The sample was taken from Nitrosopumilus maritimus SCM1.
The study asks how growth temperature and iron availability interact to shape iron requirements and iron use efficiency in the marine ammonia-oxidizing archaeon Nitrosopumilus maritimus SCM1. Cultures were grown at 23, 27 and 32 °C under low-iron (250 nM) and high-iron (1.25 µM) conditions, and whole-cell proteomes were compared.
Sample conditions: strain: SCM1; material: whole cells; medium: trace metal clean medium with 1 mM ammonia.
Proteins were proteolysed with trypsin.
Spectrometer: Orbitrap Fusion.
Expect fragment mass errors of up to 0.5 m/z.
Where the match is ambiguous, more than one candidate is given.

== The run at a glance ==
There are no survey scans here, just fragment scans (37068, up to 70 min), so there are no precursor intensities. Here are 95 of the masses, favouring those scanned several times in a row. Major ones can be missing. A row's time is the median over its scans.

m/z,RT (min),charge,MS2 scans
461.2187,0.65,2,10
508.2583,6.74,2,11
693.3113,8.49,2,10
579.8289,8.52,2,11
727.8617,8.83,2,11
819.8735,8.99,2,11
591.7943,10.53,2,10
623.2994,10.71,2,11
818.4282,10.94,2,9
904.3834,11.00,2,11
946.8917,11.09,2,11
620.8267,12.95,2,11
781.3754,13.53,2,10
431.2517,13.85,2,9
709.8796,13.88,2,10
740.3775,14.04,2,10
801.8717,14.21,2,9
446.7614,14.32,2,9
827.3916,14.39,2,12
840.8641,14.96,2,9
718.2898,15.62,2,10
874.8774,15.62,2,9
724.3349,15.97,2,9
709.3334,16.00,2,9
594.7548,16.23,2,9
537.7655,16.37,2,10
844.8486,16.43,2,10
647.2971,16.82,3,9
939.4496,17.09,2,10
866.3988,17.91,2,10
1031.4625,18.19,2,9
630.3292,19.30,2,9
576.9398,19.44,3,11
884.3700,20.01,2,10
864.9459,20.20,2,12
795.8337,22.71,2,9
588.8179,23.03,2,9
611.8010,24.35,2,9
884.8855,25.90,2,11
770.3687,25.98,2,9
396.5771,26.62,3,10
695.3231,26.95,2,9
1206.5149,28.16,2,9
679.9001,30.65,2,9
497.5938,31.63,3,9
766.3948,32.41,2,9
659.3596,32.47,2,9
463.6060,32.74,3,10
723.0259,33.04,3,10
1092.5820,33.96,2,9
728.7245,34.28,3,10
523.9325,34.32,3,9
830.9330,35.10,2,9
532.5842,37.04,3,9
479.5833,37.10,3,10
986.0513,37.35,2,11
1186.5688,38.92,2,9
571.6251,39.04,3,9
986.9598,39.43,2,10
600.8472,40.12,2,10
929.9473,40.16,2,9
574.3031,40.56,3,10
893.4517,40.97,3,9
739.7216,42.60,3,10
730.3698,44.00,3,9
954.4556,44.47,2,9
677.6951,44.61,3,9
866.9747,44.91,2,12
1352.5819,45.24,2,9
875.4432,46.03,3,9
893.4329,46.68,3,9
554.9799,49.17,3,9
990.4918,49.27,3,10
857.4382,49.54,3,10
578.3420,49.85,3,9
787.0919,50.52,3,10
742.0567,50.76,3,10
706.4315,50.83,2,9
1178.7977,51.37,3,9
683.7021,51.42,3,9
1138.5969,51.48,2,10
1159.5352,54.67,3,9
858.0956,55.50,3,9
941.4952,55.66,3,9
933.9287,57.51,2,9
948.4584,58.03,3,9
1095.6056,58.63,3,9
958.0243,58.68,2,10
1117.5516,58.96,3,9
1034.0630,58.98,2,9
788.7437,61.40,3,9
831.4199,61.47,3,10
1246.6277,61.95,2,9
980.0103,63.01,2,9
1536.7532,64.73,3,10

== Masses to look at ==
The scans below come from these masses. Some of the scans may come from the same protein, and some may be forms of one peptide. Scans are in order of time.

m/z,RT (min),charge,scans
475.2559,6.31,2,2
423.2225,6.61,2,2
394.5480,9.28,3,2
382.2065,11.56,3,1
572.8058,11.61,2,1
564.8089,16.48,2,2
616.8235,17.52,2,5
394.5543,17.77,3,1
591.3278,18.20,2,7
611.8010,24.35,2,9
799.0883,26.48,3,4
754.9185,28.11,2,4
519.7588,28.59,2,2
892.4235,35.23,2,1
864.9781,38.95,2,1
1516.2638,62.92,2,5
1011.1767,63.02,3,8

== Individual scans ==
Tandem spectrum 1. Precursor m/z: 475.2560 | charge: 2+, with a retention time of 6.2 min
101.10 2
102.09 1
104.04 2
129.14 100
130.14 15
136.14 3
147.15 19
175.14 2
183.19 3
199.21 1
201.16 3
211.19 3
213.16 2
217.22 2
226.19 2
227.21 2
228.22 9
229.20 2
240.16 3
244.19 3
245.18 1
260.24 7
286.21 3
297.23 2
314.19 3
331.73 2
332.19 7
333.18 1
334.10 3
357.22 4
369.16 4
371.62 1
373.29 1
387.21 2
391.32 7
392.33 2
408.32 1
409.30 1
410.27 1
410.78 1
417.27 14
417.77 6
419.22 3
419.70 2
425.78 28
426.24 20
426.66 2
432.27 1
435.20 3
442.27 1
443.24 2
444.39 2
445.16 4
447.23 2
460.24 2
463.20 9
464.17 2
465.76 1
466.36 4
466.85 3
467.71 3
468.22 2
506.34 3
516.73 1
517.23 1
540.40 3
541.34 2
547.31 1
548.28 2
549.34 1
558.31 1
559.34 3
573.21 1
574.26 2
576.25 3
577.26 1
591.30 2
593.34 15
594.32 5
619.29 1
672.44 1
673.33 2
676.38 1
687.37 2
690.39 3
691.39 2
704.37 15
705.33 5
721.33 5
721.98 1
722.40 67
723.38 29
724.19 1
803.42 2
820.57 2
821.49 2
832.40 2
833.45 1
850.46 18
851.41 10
Ion assignments: 147.15 y1; 260.24 y2; 391.32 y3; 506.34 y4; 593.34 y5; 297.23 y5++; 722.40 y6; 850.46 y7; 425.78 y7++; 228.22 b2; 357.22 b3; 559.34 b5; 690.39 b6; 129.14 y1-H2O; 704.37 y6-H2O; 211.19 b2-NH3; 426.24 b4-H2O; 392.33 y3 M+1; 594.32 y5 M+1; 691.39 b6 M+1; 723.38 y6 M+1; 851.41 y7 M+1
Likeliest peptide: VKESDMIK
P(correct): 0.99

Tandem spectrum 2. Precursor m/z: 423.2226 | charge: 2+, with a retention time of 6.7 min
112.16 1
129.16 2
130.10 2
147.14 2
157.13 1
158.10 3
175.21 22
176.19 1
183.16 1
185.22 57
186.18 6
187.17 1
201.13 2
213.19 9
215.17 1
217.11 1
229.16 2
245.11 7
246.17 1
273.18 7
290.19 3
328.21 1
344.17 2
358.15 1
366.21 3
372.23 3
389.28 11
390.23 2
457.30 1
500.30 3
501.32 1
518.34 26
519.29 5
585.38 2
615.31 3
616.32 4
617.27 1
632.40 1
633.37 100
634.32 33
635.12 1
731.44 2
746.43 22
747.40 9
Ion assignments: 175.21 y1; 290.19 y2; 389.28 y3; 518.34 y4; 633.37 y5; 746.43 y6; 213.19 b2; 158.10 y1-NH3; 273.18 y2-NH3; 372.23 y3-NH3; 500.30 y4-H2O; 615.31 y5-H2O; 616.32 y5-NH3; 185.22 a2; 390.23 y3 M+1; 519.29 y4 M+1; 617.27 y5-NH3 M+1; 634.32 y5 M+1; 747.40 y6 M+1
Likeliest peptide: VIDEVDR
P(correct): 0.99

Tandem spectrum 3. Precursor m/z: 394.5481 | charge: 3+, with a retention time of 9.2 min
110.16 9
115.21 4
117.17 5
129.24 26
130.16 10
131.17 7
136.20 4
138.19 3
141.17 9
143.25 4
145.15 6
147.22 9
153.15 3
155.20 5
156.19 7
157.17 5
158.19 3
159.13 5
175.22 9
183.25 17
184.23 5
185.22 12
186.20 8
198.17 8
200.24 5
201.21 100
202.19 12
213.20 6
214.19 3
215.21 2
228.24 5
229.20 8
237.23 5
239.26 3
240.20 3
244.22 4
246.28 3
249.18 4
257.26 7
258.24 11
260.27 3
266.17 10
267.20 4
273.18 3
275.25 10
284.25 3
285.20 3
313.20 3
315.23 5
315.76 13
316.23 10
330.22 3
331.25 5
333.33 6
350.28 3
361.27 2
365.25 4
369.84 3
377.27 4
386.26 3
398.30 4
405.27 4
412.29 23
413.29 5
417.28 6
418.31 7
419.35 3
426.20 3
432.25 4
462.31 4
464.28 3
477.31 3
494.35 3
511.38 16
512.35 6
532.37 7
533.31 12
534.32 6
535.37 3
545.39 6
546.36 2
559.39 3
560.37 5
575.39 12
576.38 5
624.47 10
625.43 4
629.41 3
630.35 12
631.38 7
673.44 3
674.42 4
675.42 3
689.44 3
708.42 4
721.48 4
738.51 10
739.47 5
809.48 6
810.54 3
Ion assignments: 147.22 y1; 275.25 y2; 412.29 y3; 511.38 y4; 624.47 y5; 738.51 y6; 809.48 y7; 229.20 b2; 201.21 a2; 258.24 a3 or y2-NH3; 110.16 imm. H; 413.29 y3 M+1; 512.35 y4 M+1; 625.43 y5 M+1; 739.47 y6 M+1; 810.54 y7 M+1
Likeliest peptide: DLGSANLVHQK
P(correct): 0.99

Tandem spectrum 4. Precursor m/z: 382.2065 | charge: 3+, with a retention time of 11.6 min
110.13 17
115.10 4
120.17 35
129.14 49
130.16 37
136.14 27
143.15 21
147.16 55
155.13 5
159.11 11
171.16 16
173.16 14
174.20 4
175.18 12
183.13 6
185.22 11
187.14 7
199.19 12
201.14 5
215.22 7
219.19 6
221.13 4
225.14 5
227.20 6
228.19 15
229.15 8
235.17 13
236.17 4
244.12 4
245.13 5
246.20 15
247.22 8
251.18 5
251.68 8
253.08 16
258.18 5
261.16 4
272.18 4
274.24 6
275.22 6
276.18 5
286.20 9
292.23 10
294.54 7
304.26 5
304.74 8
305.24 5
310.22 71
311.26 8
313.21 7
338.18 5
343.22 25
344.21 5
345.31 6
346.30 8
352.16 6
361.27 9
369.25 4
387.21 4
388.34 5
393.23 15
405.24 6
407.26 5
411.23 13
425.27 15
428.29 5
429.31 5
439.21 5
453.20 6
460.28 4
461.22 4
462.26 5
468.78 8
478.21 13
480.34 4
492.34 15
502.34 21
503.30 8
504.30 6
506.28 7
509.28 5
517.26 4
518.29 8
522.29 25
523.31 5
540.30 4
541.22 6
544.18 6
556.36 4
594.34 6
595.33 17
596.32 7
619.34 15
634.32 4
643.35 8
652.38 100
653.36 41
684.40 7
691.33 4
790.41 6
Ion assignments: 147.16 y1; 246.20 y2; 345.31 y3; 492.34 y4; 201.14 b2; 338.18 b3; 453.20 b4; 540.30 b5; 129.14 y1-H2O; 228.19 y2-H2O; 522.29 b5-H2O; 310.22 a3; 425.27 a4; 173.16 a2 or y3++; 110.13 imm. H; 523.31 b5-H2O M+1
Likeliest peptide: SIHDSLM(+15.99)VVK
P(correct): 0.99

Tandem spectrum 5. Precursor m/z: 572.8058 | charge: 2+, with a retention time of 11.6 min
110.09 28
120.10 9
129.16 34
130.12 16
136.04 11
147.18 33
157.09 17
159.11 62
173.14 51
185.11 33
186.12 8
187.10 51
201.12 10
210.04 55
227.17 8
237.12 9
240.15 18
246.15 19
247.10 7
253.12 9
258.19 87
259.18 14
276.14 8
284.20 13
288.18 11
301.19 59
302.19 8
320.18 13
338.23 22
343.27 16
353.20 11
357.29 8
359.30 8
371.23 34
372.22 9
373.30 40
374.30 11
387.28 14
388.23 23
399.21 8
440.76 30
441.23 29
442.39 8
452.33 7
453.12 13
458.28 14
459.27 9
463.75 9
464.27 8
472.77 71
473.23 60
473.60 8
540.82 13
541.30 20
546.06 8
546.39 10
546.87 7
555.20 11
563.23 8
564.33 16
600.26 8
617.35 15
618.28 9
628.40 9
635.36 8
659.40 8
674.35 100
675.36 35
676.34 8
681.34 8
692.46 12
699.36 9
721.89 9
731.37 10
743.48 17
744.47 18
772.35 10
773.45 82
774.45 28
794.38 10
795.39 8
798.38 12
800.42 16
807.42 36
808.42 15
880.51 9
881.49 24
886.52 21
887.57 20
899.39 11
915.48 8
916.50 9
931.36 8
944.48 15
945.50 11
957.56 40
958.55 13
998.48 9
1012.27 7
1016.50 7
The same neutral mass as scan 4, in a different charge state and at about the same time. The peaks in common include that scan's b2, b3, b4, y1 and y2.
Ion assignments: 147.18 y1; 246.15 y2; 692.46 y6; 807.42 y7; 944.48 y8; 472.77 y8++; 201.12 b2; 338.23 b3; 453.12 b4; 800.42 b7; 899.39 b8; 998.48 b9; 129.16 y1-H2O; 320.18 b3-H2O; 635.36 b6-H2O; 881.49 b8-H2O; 173.14 a2; 110.09 imm. H; 808.42 y7 M+1; 945.50 y8 M+1
Likeliest peptide: SIHDSLM(+15.99)VVK
P(correct): 0.99

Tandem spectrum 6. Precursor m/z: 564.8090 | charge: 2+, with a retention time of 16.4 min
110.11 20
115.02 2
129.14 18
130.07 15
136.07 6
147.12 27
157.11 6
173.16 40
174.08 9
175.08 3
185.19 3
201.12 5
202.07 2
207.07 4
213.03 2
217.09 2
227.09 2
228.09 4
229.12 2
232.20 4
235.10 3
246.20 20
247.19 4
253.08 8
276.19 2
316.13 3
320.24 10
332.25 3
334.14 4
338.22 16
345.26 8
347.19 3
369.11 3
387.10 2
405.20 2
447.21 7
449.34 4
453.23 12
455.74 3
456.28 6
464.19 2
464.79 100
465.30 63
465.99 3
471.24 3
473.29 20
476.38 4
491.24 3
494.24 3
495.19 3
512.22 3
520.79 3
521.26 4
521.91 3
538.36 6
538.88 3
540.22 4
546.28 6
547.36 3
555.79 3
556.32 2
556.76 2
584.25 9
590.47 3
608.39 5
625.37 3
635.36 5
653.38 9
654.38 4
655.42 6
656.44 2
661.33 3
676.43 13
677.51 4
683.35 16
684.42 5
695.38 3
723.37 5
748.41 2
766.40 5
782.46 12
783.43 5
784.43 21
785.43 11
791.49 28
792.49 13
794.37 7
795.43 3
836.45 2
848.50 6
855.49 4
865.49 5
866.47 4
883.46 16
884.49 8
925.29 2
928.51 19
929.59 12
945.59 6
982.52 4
Compared with scan 5, the neutral mass is about 15.99 Da lighter. The peaks in common include that scan's b2, b3, b4, y1 and y2. Shifted by that mass: scan 5's b7 to 784.43, b8 to 883.46, b9 to 982.52, y6 to 676.43, y7 to 791.49.
Ion assignments: 147.12 y1; 246.20 y2; 345.26 y3; 476.38 y4; 676.43 y6; 791.49 y7; 928.51 y8; 464.79 y8++; 201.12 b2; 338.22 b3; 453.23 b4; 540.22 b5; 653.38 b6; 784.43 b7; 883.46 b8; 982.52 b9; 129.14 y1-H2O; 320.24 b3-H2O; 635.36 b6-H2O; 766.40 b7-H2O; 865.49 b8-H2O; 173.16 a2; 110.11 imm. H; 654.38 b6 M+1; 677.51 y6 M+1; 785.43 b7 M+1; 792.49 y7 M+1; 884.49 b8 M+1; 929.59 y8 M+1
Likeliest peptide: SIHDSLMVVK
P(correct): 0.99

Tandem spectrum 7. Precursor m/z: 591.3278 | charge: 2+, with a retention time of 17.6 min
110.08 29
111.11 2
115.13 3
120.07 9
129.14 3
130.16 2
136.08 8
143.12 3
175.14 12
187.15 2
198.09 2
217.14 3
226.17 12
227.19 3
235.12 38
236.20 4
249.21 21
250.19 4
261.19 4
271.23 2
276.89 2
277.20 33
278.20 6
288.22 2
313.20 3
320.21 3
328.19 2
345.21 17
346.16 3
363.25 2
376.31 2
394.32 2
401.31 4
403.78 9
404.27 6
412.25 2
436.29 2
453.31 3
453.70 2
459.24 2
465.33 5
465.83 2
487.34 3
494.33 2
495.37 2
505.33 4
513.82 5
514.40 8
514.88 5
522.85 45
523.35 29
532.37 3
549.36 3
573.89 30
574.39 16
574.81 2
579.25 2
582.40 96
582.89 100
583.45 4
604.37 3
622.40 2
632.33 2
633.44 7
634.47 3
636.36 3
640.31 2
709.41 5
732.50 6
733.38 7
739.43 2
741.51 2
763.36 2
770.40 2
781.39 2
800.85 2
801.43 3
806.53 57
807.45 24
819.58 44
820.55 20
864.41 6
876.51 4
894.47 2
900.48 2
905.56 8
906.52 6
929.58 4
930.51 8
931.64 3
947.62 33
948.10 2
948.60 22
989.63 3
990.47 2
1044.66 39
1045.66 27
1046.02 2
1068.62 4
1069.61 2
Ion assignments: 175.14 y1; 288.22 y2; 401.31 y3; 732.50 y6; 819.58 y7; 947.62 y8; 1044.66 y9; 522.85 y9++; 235.12 b2; 549.36 b5; 781.39 b7; 894.47 b8; 271.23 y2-NH3; 801.43 y7-H2O; 929.58 y8-H2O; 930.51 y8-NH3; 217.14 b2-H2O; 345.21 b3-H2O; 876.51 b8-H2O; 989.63 b9-H2O; 622.40 a6; 582.40 parent-H2O++; 820.55 y7 M+1; 931.64 y8-NH3 M+1; 1045.66 y9 M+1
Likeliest peptide: HPQSVTMLIR
P(correct): 0.99

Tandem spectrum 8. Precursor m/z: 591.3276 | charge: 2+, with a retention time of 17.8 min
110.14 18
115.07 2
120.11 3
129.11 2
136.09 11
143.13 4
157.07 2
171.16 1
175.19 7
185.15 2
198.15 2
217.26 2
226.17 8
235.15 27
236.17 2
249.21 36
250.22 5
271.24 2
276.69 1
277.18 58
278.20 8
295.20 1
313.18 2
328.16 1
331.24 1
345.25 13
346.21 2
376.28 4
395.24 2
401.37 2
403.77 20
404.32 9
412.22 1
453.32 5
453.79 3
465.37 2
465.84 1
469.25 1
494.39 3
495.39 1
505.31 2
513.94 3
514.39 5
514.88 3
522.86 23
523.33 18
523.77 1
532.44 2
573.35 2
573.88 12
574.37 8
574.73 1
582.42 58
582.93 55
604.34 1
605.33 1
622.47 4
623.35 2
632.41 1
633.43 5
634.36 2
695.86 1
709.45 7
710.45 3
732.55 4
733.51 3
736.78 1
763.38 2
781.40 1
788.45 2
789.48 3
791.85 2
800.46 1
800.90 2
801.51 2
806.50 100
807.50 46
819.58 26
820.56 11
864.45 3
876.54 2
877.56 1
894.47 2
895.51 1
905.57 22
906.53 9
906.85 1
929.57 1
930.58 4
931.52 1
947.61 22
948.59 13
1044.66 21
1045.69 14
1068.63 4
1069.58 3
The same precursor as scan 7 and at about the same time. The peaks in common include that scan's b2, y1, y6, y7, y8, y9 and y9++.
Ion assignments: 175.19 y1; 732.55 y6; 819.58 y7; 947.61 y8; 1044.66 y9; 522.86 y9++; 235.15 b2; 801.51 y7-H2O; 930.58 y8-NH3; 217.26 b2-H2O; 345.25 b3-H2O; 622.47 a6; 582.42 parent-H2O++; 820.56 y7 M+1; 931.52 y8-NH3 M+1; 948.59 y8 M+1; 1045.69 y9 M+1
Likeliest peptide: HPQSVTMLIR
P(correct): 0.99

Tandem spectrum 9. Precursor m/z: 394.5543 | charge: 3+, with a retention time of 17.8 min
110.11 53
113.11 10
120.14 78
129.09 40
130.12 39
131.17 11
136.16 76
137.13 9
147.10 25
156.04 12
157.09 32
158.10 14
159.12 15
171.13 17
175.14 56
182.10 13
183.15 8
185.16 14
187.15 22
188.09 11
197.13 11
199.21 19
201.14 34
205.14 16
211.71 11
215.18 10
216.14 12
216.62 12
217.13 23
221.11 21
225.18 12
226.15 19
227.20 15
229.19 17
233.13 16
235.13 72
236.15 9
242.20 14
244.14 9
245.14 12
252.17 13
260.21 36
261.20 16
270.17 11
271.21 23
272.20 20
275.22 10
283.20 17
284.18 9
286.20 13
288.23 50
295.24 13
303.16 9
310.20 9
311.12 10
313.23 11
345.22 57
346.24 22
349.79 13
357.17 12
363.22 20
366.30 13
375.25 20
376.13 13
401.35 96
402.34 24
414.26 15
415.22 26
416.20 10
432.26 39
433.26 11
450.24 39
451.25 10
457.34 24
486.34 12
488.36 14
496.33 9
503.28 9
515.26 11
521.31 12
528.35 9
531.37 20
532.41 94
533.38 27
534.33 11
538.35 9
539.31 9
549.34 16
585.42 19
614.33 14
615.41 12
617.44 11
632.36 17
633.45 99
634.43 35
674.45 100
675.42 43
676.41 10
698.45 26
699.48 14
Same neutral mass as scan 7, at another charge and at about the same time. The peaks in common include that scan's b2, b5, y1, y2 and y3.
Ion assignments: 175.14 y1; 288.23 y2; 401.35 y3; 201.14 y3++; 532.41 y4; 633.45 y5; 235.13 b2; 363.22 b3; 450.24 b4; 549.34 b5; 275.22 b5++; 157.09 y1-H2O; 270.17 y2-H2O; 271.21 y2-NH3; 345.22 b3-H2O; 432.26 b4-H2O; 110.11 imm. H; 402.34 y3 M+1; 451.25 b4 M+1; 533.38 y4 M+1; 634.43 y5 M+1
Likeliest peptide: HPQSVTMLIR
P(correct): 0.99

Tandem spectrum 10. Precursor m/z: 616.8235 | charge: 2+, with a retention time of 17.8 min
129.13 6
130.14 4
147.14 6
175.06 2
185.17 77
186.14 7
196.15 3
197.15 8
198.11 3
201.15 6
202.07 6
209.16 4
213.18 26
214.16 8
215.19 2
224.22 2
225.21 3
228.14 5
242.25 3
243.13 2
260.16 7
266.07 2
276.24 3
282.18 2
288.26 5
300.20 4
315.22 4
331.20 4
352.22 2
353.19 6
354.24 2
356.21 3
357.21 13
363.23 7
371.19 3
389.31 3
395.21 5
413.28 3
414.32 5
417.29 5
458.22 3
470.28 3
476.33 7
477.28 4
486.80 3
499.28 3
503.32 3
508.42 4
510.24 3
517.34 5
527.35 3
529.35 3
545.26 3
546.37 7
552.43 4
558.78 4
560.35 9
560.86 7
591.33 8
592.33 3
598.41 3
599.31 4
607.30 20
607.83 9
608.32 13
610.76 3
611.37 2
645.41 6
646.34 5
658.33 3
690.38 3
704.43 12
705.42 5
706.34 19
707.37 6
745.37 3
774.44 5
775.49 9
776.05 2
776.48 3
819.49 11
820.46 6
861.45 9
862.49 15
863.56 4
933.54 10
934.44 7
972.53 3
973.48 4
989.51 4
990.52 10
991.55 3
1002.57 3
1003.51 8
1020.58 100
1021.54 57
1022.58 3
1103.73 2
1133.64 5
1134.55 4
Ion assignments: 147.14 y1; 276.24 y2; 363.23 y3; 476.33 y4; 591.33 y5; 706.34 y6; 819.49 y7; 933.54 y8; 1020.58 y9; 1133.64 y10; 213.18 b2; 300.20 b3; 414.32 b4; 527.35 b5; 129.13 y1-H2O; 1002.57 y9-H2O; 1003.51 y9-NH3; 282.18 b3-H2O; 185.17 a2; 607.83 parent-H2O++; 592.33 y5 M+1; 707.37 y6 M+1; 820.46 y7 M+1; 934.44 y8 M+1; 1021.54 y9 M+1; 1134.55 y10 M+1
Likeliest peptide: VISNIDDLSEK
P(correct): 0.99

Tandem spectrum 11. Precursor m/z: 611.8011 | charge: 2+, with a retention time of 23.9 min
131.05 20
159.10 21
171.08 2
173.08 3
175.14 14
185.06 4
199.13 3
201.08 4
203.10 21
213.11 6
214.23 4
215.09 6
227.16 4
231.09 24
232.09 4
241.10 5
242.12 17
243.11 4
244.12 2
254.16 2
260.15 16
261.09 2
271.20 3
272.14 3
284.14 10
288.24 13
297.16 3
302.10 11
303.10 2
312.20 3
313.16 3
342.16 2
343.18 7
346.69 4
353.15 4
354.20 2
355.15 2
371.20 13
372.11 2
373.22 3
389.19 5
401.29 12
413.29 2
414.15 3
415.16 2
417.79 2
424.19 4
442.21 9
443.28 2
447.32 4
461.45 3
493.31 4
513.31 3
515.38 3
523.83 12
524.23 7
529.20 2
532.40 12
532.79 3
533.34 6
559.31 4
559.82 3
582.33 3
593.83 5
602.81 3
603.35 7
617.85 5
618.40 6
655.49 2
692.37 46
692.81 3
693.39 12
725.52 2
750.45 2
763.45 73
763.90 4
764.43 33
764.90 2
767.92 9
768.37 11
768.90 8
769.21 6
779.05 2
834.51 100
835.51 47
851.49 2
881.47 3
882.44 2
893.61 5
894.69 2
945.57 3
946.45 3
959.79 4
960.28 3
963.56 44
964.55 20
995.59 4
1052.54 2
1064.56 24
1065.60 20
Ion assignments: 175.14 y1; 288.24 y2; 401.29 y3; 532.40 y4; 692.37 y5; 763.45 y6; 834.51 y7; 963.56 y8; 1064.56 y9; 159.10 b2; 260.15 b3; 389.19 b4; 271.20 y2-NH3; 515.38 y4-NH3; 945.57 y8-H2O; 946.45 y8-NH3; 523.83 y9-H2O++; 242.12 b3-H2O; 371.20 b4-H2O; 442.21 b5-H2O; 513.31 b6-H2O; 131.05 a2; 372.11 b4-H2O M+1; 443.28 b5-H2O M+1; 835.51 y7 M+1; 964.55 y8 M+1; 1065.60 y9 M+1
Likeliest peptide: SATEAAC(+57.02)MILR
P(correct): 0.99

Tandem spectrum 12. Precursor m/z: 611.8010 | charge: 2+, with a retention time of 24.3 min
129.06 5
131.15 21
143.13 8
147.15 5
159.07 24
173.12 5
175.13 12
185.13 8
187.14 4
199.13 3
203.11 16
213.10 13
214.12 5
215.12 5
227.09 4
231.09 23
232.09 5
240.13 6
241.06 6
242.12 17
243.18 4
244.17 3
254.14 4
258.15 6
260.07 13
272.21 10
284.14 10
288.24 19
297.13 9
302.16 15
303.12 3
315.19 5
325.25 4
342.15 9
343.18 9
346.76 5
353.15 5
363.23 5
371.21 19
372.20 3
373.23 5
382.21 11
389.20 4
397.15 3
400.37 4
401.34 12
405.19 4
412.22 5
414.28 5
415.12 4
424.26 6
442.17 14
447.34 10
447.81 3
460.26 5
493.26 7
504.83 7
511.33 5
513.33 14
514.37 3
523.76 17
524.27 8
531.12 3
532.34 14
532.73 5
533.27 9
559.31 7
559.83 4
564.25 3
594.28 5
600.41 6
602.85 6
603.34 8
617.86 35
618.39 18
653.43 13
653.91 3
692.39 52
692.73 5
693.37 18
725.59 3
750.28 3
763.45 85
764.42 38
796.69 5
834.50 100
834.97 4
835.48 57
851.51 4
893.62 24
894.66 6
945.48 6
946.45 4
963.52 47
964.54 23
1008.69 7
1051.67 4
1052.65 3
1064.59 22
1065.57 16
The same precursor as scan 11 and at about the same time. Shared peaks include scan 11's y2, y3, y4, y5, y6, y7, y8 and y9.
Ion assignments: 175.13 y1; 288.24 y2; 401.34 y3; 532.34 y4; 692.39 y5; 763.45 y6; 382.21 y6++; 834.50 y7; 963.52 y8; 1064.59 y9; 159.07 b2; 260.07 b3; 389.20 b4; 460.26 b5; 945.48 y8-H2O; 242.12 b3-H2O; 371.21 b4-H2O; 442.17 b5-H2O; 513.33 b6-H2O; 131.15 a2; 764.42 y6 M+1; 964.54 y8 M+1; 1065.57 y9 M+1
Likeliest peptide: SATEAAC(+57.02)MILR
P(correct): 0.99

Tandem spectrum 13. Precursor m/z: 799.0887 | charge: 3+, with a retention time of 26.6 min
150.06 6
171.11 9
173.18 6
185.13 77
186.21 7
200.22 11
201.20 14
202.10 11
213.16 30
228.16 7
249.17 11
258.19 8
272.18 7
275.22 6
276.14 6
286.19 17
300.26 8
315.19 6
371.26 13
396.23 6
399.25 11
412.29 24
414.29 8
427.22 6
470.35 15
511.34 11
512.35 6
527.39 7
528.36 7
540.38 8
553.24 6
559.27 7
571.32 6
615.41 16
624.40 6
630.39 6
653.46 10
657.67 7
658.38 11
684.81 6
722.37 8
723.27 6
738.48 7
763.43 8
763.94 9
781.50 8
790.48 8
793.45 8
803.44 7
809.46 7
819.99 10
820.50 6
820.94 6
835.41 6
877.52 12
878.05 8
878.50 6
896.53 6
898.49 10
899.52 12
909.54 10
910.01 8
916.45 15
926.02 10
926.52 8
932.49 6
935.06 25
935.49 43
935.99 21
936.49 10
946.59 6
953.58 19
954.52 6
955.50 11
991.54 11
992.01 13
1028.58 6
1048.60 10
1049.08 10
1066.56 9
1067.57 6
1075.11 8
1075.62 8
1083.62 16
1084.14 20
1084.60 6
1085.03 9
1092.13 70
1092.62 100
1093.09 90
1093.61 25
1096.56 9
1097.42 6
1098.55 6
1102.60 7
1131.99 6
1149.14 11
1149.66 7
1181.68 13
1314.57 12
Relative to scan 10, this peptide measures about 1162.61 Da heavier. Shared peaks include scan 10's b2, b3, b4 and b5.
Ion assignments: 275.22 y2; 412.29 y3; 511.34 y4; 738.48 y6; 809.46 y7; 896.53 y8; 953.58 y9; 1066.56 y10; 1181.68 y11; 763.43 y14++; 819.99 y15++; 935.06 y17++; 992.01 y18++; 1092.13 y20++; 213.16 b2; 300.26 b3; 414.29 b4; 527.39 b5; 258.19 y2-NH3; 396.23 b4-H2O; 185.13 a2; 272.18 a3; 877.52 y16++ or b17-H2O++; 1048.60 y19++ or y10-H2O; 954.52 y9 M+1; 1067.57 y10 M+1
Likeliest peptide: VISNIDDLSEKDLGSANLVHQK
P(correct): 0.99

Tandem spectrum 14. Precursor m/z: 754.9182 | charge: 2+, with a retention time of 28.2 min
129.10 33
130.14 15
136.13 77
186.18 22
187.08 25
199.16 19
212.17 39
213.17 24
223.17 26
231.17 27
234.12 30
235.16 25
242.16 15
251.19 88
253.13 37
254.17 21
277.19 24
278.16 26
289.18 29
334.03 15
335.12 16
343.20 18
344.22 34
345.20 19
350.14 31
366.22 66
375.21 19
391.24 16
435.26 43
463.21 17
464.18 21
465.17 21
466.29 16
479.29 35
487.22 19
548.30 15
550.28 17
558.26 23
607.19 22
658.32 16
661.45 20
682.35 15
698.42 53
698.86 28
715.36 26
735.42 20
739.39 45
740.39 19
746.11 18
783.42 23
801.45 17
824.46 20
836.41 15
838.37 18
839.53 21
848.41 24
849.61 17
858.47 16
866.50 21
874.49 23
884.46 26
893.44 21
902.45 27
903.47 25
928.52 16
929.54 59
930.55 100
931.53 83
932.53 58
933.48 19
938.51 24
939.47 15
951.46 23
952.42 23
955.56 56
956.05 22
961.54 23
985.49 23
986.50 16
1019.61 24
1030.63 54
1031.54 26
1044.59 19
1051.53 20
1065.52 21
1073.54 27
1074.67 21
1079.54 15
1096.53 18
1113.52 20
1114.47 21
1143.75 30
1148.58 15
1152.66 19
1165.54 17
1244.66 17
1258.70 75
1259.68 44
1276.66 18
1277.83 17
Ion assignments: 435.26 y3; 548.30 y4; 661.45 y5; 874.49 y7; 1030.63 y9; 1143.75 y10; 1258.70 y11; 698.42 y12++; 251.19 b2; 366.22 b3; 479.29 b4; 848.41 b8; 961.54 b9; 129.10 y1-H2O; 223.17 a2; 746.11 parent-H2O++; 1031.54 y9 M+1; 1259.68 y11 M+1
Likeliest peptide: LHDIGVNVLIC(+57.02)QK
P(correct): 0.99

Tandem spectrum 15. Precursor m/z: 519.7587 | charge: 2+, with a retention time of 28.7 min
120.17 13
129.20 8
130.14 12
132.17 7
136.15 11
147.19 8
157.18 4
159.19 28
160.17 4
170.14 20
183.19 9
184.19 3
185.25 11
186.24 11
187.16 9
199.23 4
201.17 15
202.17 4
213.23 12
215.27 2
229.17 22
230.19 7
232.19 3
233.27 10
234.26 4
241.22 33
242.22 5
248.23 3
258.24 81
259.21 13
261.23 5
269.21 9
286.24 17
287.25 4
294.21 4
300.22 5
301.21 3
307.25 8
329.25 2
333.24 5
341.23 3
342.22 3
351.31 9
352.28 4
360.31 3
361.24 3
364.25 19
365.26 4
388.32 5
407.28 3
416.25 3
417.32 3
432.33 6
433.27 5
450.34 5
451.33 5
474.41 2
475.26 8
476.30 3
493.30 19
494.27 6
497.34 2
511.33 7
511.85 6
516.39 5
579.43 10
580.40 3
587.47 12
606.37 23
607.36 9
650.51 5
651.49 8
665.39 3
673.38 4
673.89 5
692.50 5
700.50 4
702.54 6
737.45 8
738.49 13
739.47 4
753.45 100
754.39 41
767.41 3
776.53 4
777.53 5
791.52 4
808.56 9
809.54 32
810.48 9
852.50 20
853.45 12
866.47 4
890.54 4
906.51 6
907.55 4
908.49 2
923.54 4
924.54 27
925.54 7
Ion assignments: 147.19 y1; 307.25 y2; 364.25 y3; 493.30 y4; 606.37 y5; 753.45 y6; 852.50 y7; 286.24 b2; 129.20 y1-H2O; 130.14 y1-NH3; 475.26 y4-H2O; 258.24 a2; 120.17 imm. F; 365.26 y3 M+1; 494.27 y4 M+1; 607.36 y5 M+1; 754.39 y6 M+1; 853.45 y7 M+1
Likeliest peptide: WVFIEGC(+57.02)K
P(correct): 0.99

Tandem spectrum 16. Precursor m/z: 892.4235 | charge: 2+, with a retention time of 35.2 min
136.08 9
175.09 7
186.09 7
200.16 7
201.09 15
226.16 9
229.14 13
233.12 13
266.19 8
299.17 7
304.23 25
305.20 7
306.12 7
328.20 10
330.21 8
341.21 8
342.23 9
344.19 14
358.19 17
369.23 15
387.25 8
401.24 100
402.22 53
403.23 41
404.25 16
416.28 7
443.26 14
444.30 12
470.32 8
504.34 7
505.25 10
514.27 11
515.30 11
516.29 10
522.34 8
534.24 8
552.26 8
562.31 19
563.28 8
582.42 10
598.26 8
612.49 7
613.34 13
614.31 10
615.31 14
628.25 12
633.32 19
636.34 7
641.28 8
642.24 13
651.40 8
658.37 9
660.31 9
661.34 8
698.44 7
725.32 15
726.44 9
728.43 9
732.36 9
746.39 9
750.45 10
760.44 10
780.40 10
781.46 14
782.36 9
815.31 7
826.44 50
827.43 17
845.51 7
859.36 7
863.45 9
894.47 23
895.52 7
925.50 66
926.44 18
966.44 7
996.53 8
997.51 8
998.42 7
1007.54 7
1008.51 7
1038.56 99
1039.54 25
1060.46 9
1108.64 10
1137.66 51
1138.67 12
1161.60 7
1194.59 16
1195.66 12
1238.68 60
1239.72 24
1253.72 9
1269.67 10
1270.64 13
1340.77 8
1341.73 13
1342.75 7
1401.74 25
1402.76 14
Ion assignments: 304.23 y3; 401.24 y4; 760.44 y9; 1341.73 y16; 229.14 b2; 344.19 b3; 443.26 b4; 514.27 y5-H2O; 628.25 y7-H2O; 201.09 a2; 698.44 a7; 1342.75 y16 M+1
Likeliest peptide: IDDVIAVSGGPGGGGMPPMG
P(correct): 0.90

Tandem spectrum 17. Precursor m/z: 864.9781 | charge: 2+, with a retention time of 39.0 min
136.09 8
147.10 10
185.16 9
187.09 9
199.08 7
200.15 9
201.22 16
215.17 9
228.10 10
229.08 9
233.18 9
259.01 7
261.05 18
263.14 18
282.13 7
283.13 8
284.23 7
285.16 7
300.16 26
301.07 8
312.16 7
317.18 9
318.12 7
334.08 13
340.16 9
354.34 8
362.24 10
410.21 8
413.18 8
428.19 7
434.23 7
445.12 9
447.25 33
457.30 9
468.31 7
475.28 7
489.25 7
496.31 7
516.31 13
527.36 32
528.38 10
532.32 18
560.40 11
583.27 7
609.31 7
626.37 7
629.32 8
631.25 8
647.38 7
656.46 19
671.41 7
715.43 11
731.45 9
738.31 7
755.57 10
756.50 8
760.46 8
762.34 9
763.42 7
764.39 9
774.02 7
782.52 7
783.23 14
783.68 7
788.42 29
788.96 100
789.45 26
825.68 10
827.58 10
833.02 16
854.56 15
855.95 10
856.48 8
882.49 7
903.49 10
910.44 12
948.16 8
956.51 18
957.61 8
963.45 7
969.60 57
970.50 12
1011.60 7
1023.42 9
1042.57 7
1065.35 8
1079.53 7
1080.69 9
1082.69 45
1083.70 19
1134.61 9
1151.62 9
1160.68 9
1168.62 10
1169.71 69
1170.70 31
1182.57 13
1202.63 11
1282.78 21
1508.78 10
Ion assignments: 147.10 y1; 317.18 y3; 527.36 y5; 656.46 y6; 755.57 y7; 854.56 y8; 969.60 y9; 1082.69 y10; 1169.71 y11; 1282.78 y12; 715.43 y13++; 185.16 b2; 300.16 b3; 447.25 b4; 560.40 b5; 647.38 b6; 760.46 b7; 1202.63 b11; 282.13 b3-H2O; 629.32 b6-H2O; 956.51 b9-H2O; 532.32 a5; 855.95 parent-H2O++; 528.38 y5 M+1; 957.61 b9-H2O M+1; 970.50 y9 M+1; 1083.70 y10 M+1; 1170.70 y11 M+1
Likeliest peptide: IADM(+15.99)LSIDVVEPIAVK
P(correct): 0.99

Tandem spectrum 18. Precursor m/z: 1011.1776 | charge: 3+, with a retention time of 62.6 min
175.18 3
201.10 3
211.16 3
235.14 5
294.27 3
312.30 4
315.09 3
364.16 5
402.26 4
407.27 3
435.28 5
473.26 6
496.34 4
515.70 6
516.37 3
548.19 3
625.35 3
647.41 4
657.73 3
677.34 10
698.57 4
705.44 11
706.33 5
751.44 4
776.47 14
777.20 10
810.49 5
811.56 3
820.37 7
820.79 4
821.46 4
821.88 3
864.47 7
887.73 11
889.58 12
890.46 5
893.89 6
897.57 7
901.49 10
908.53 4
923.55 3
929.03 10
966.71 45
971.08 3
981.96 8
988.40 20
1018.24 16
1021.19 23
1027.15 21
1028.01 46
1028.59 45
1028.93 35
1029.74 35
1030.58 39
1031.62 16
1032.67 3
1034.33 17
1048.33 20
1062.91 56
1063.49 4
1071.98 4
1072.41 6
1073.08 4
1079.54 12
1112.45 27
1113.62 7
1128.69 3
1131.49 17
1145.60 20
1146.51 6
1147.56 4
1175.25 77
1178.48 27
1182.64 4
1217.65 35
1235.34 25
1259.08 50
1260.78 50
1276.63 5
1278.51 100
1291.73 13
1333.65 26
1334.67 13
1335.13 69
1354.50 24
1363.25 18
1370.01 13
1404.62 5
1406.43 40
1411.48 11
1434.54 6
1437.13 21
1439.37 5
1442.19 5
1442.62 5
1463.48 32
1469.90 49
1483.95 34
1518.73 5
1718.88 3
Ion assignments: 175.18 y1; 402.26 y3; 473.26 y4; 705.44 y6; 820.37 y7; 1030.58 y9; 1145.60 y10; 1276.63 y11; 1333.65 y12; 1404.62 y13; 1518.73 y14; 1718.88 y16; 966.71 y18++; 1071.98 y20++; 1178.48 y22++; 1335.13 y25++; 235.14 b2; 364.16 b3; 435.28 b4; 548.19 b5; 677.34 b6; 776.47 b7; 889.58 b8; 1182.64 b11-H2O; 706.33 y6 M+1; 890.46 b8 M+1; 1031.62 y9 M+1; 1146.51 y10 M+1
Likeliest peptide: YAEALEVIPLTIAENAGMDPIDTMANLR
P(correct): 0.99

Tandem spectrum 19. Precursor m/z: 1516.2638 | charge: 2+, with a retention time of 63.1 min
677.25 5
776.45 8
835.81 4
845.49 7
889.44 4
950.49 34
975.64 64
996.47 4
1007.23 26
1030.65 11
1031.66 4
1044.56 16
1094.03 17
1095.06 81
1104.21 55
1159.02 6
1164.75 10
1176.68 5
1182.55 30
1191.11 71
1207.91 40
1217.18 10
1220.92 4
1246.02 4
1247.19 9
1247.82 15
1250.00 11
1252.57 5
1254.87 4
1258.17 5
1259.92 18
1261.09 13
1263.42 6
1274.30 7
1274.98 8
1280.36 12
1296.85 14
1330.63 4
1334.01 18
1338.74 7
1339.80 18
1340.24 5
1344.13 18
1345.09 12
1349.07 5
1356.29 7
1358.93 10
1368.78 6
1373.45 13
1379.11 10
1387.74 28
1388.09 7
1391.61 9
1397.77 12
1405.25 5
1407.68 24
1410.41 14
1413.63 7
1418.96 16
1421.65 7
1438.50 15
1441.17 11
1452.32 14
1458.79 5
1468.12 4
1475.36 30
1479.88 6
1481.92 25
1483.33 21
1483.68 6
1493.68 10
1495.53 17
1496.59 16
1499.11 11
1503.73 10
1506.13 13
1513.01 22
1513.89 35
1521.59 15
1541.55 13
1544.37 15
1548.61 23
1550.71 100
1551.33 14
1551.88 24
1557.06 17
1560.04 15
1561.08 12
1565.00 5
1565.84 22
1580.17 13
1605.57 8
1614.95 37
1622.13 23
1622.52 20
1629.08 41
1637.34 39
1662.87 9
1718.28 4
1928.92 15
Same neutral mass as scan 18, at another charge and at about the same time. Shared peaks include scan 18's b6, b7, b8 and y9.
Ion assignments: 1030.65 y9; 677.25 b6; 776.45 b7; 889.44 b8; 1513.89 b14; 1182.55 b11-H2O; 1031.66 y9 M+1
Likeliest peptide: YAEALEVIPLTIAENAGMDPIDTMANLR
P(correct): 0.60

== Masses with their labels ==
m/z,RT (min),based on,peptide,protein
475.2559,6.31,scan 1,VKESDMIK,Thermosome (A9A5Z5)
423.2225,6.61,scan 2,VIDEVDR,Thermosome (A9A5Z5)
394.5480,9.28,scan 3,DLGSANLVHQK,Thermosome (A9A5Z5)
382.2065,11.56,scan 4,SIHDSLM(+15.99)VVK,Thermosome (A9A5Z5)
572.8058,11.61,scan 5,SIHDSLM(+15.99)VVK,Thermosome (A9A5Z5)
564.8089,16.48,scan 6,SIHDSLMVVK,Thermosome (A9A5Z5)
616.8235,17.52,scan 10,VISNIDDLSEK,Thermosome (A9A5Z5)
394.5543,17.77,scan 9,HPQSVTMLIR,Thermosome (A9A5Z5)
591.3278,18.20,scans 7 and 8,HPQSVTMLIR,Thermosome (A9A5Z5)
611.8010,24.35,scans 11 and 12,SATEAAC(+57.02)MILR,Thermosome (A9A5Z5)
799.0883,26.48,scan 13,VISNIDDLSEKDLGSANLVHQK,Thermosome (A9A5Z5)
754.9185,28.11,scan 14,LHDIGVNVLIC(+57.02)QK,Thermosome (A9A5Z5)
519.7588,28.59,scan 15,WVFIEGC(+57.02)K,Thermosome (A9A5Z5)
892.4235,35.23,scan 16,IDDVIAVSGGPGGGGMPPMG,Thermosome (A9A5Z5)
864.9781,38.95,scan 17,IADM(+15.99)LSIDVVEPIAVK,Thermosome (A9A5Z5)
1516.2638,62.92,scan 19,YAEALEVIPLTIAENAGMDPIDTMANLR (uncertain),"Thermosome (A9A5Z5), if the peptide is right"
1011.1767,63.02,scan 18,YAEALEVIPLTIAENAGMDPIDTMANLR,Thermosome (A9A5Z5)

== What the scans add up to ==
- Scans 1, 2, 3, 4, 5, 6, 7, 8, 9, 10, 11, 12, 13, 14, 15, 16, 17 and 18: 13 peptides of Thermosome (Nmar_1577, A9A5Z5). These scans cover residues 286-298, 319-326, 335-356, 363-380, 386-402, 443-470, 489-504 and 510-540 of its 540 residues. Scan 19 may belong here too.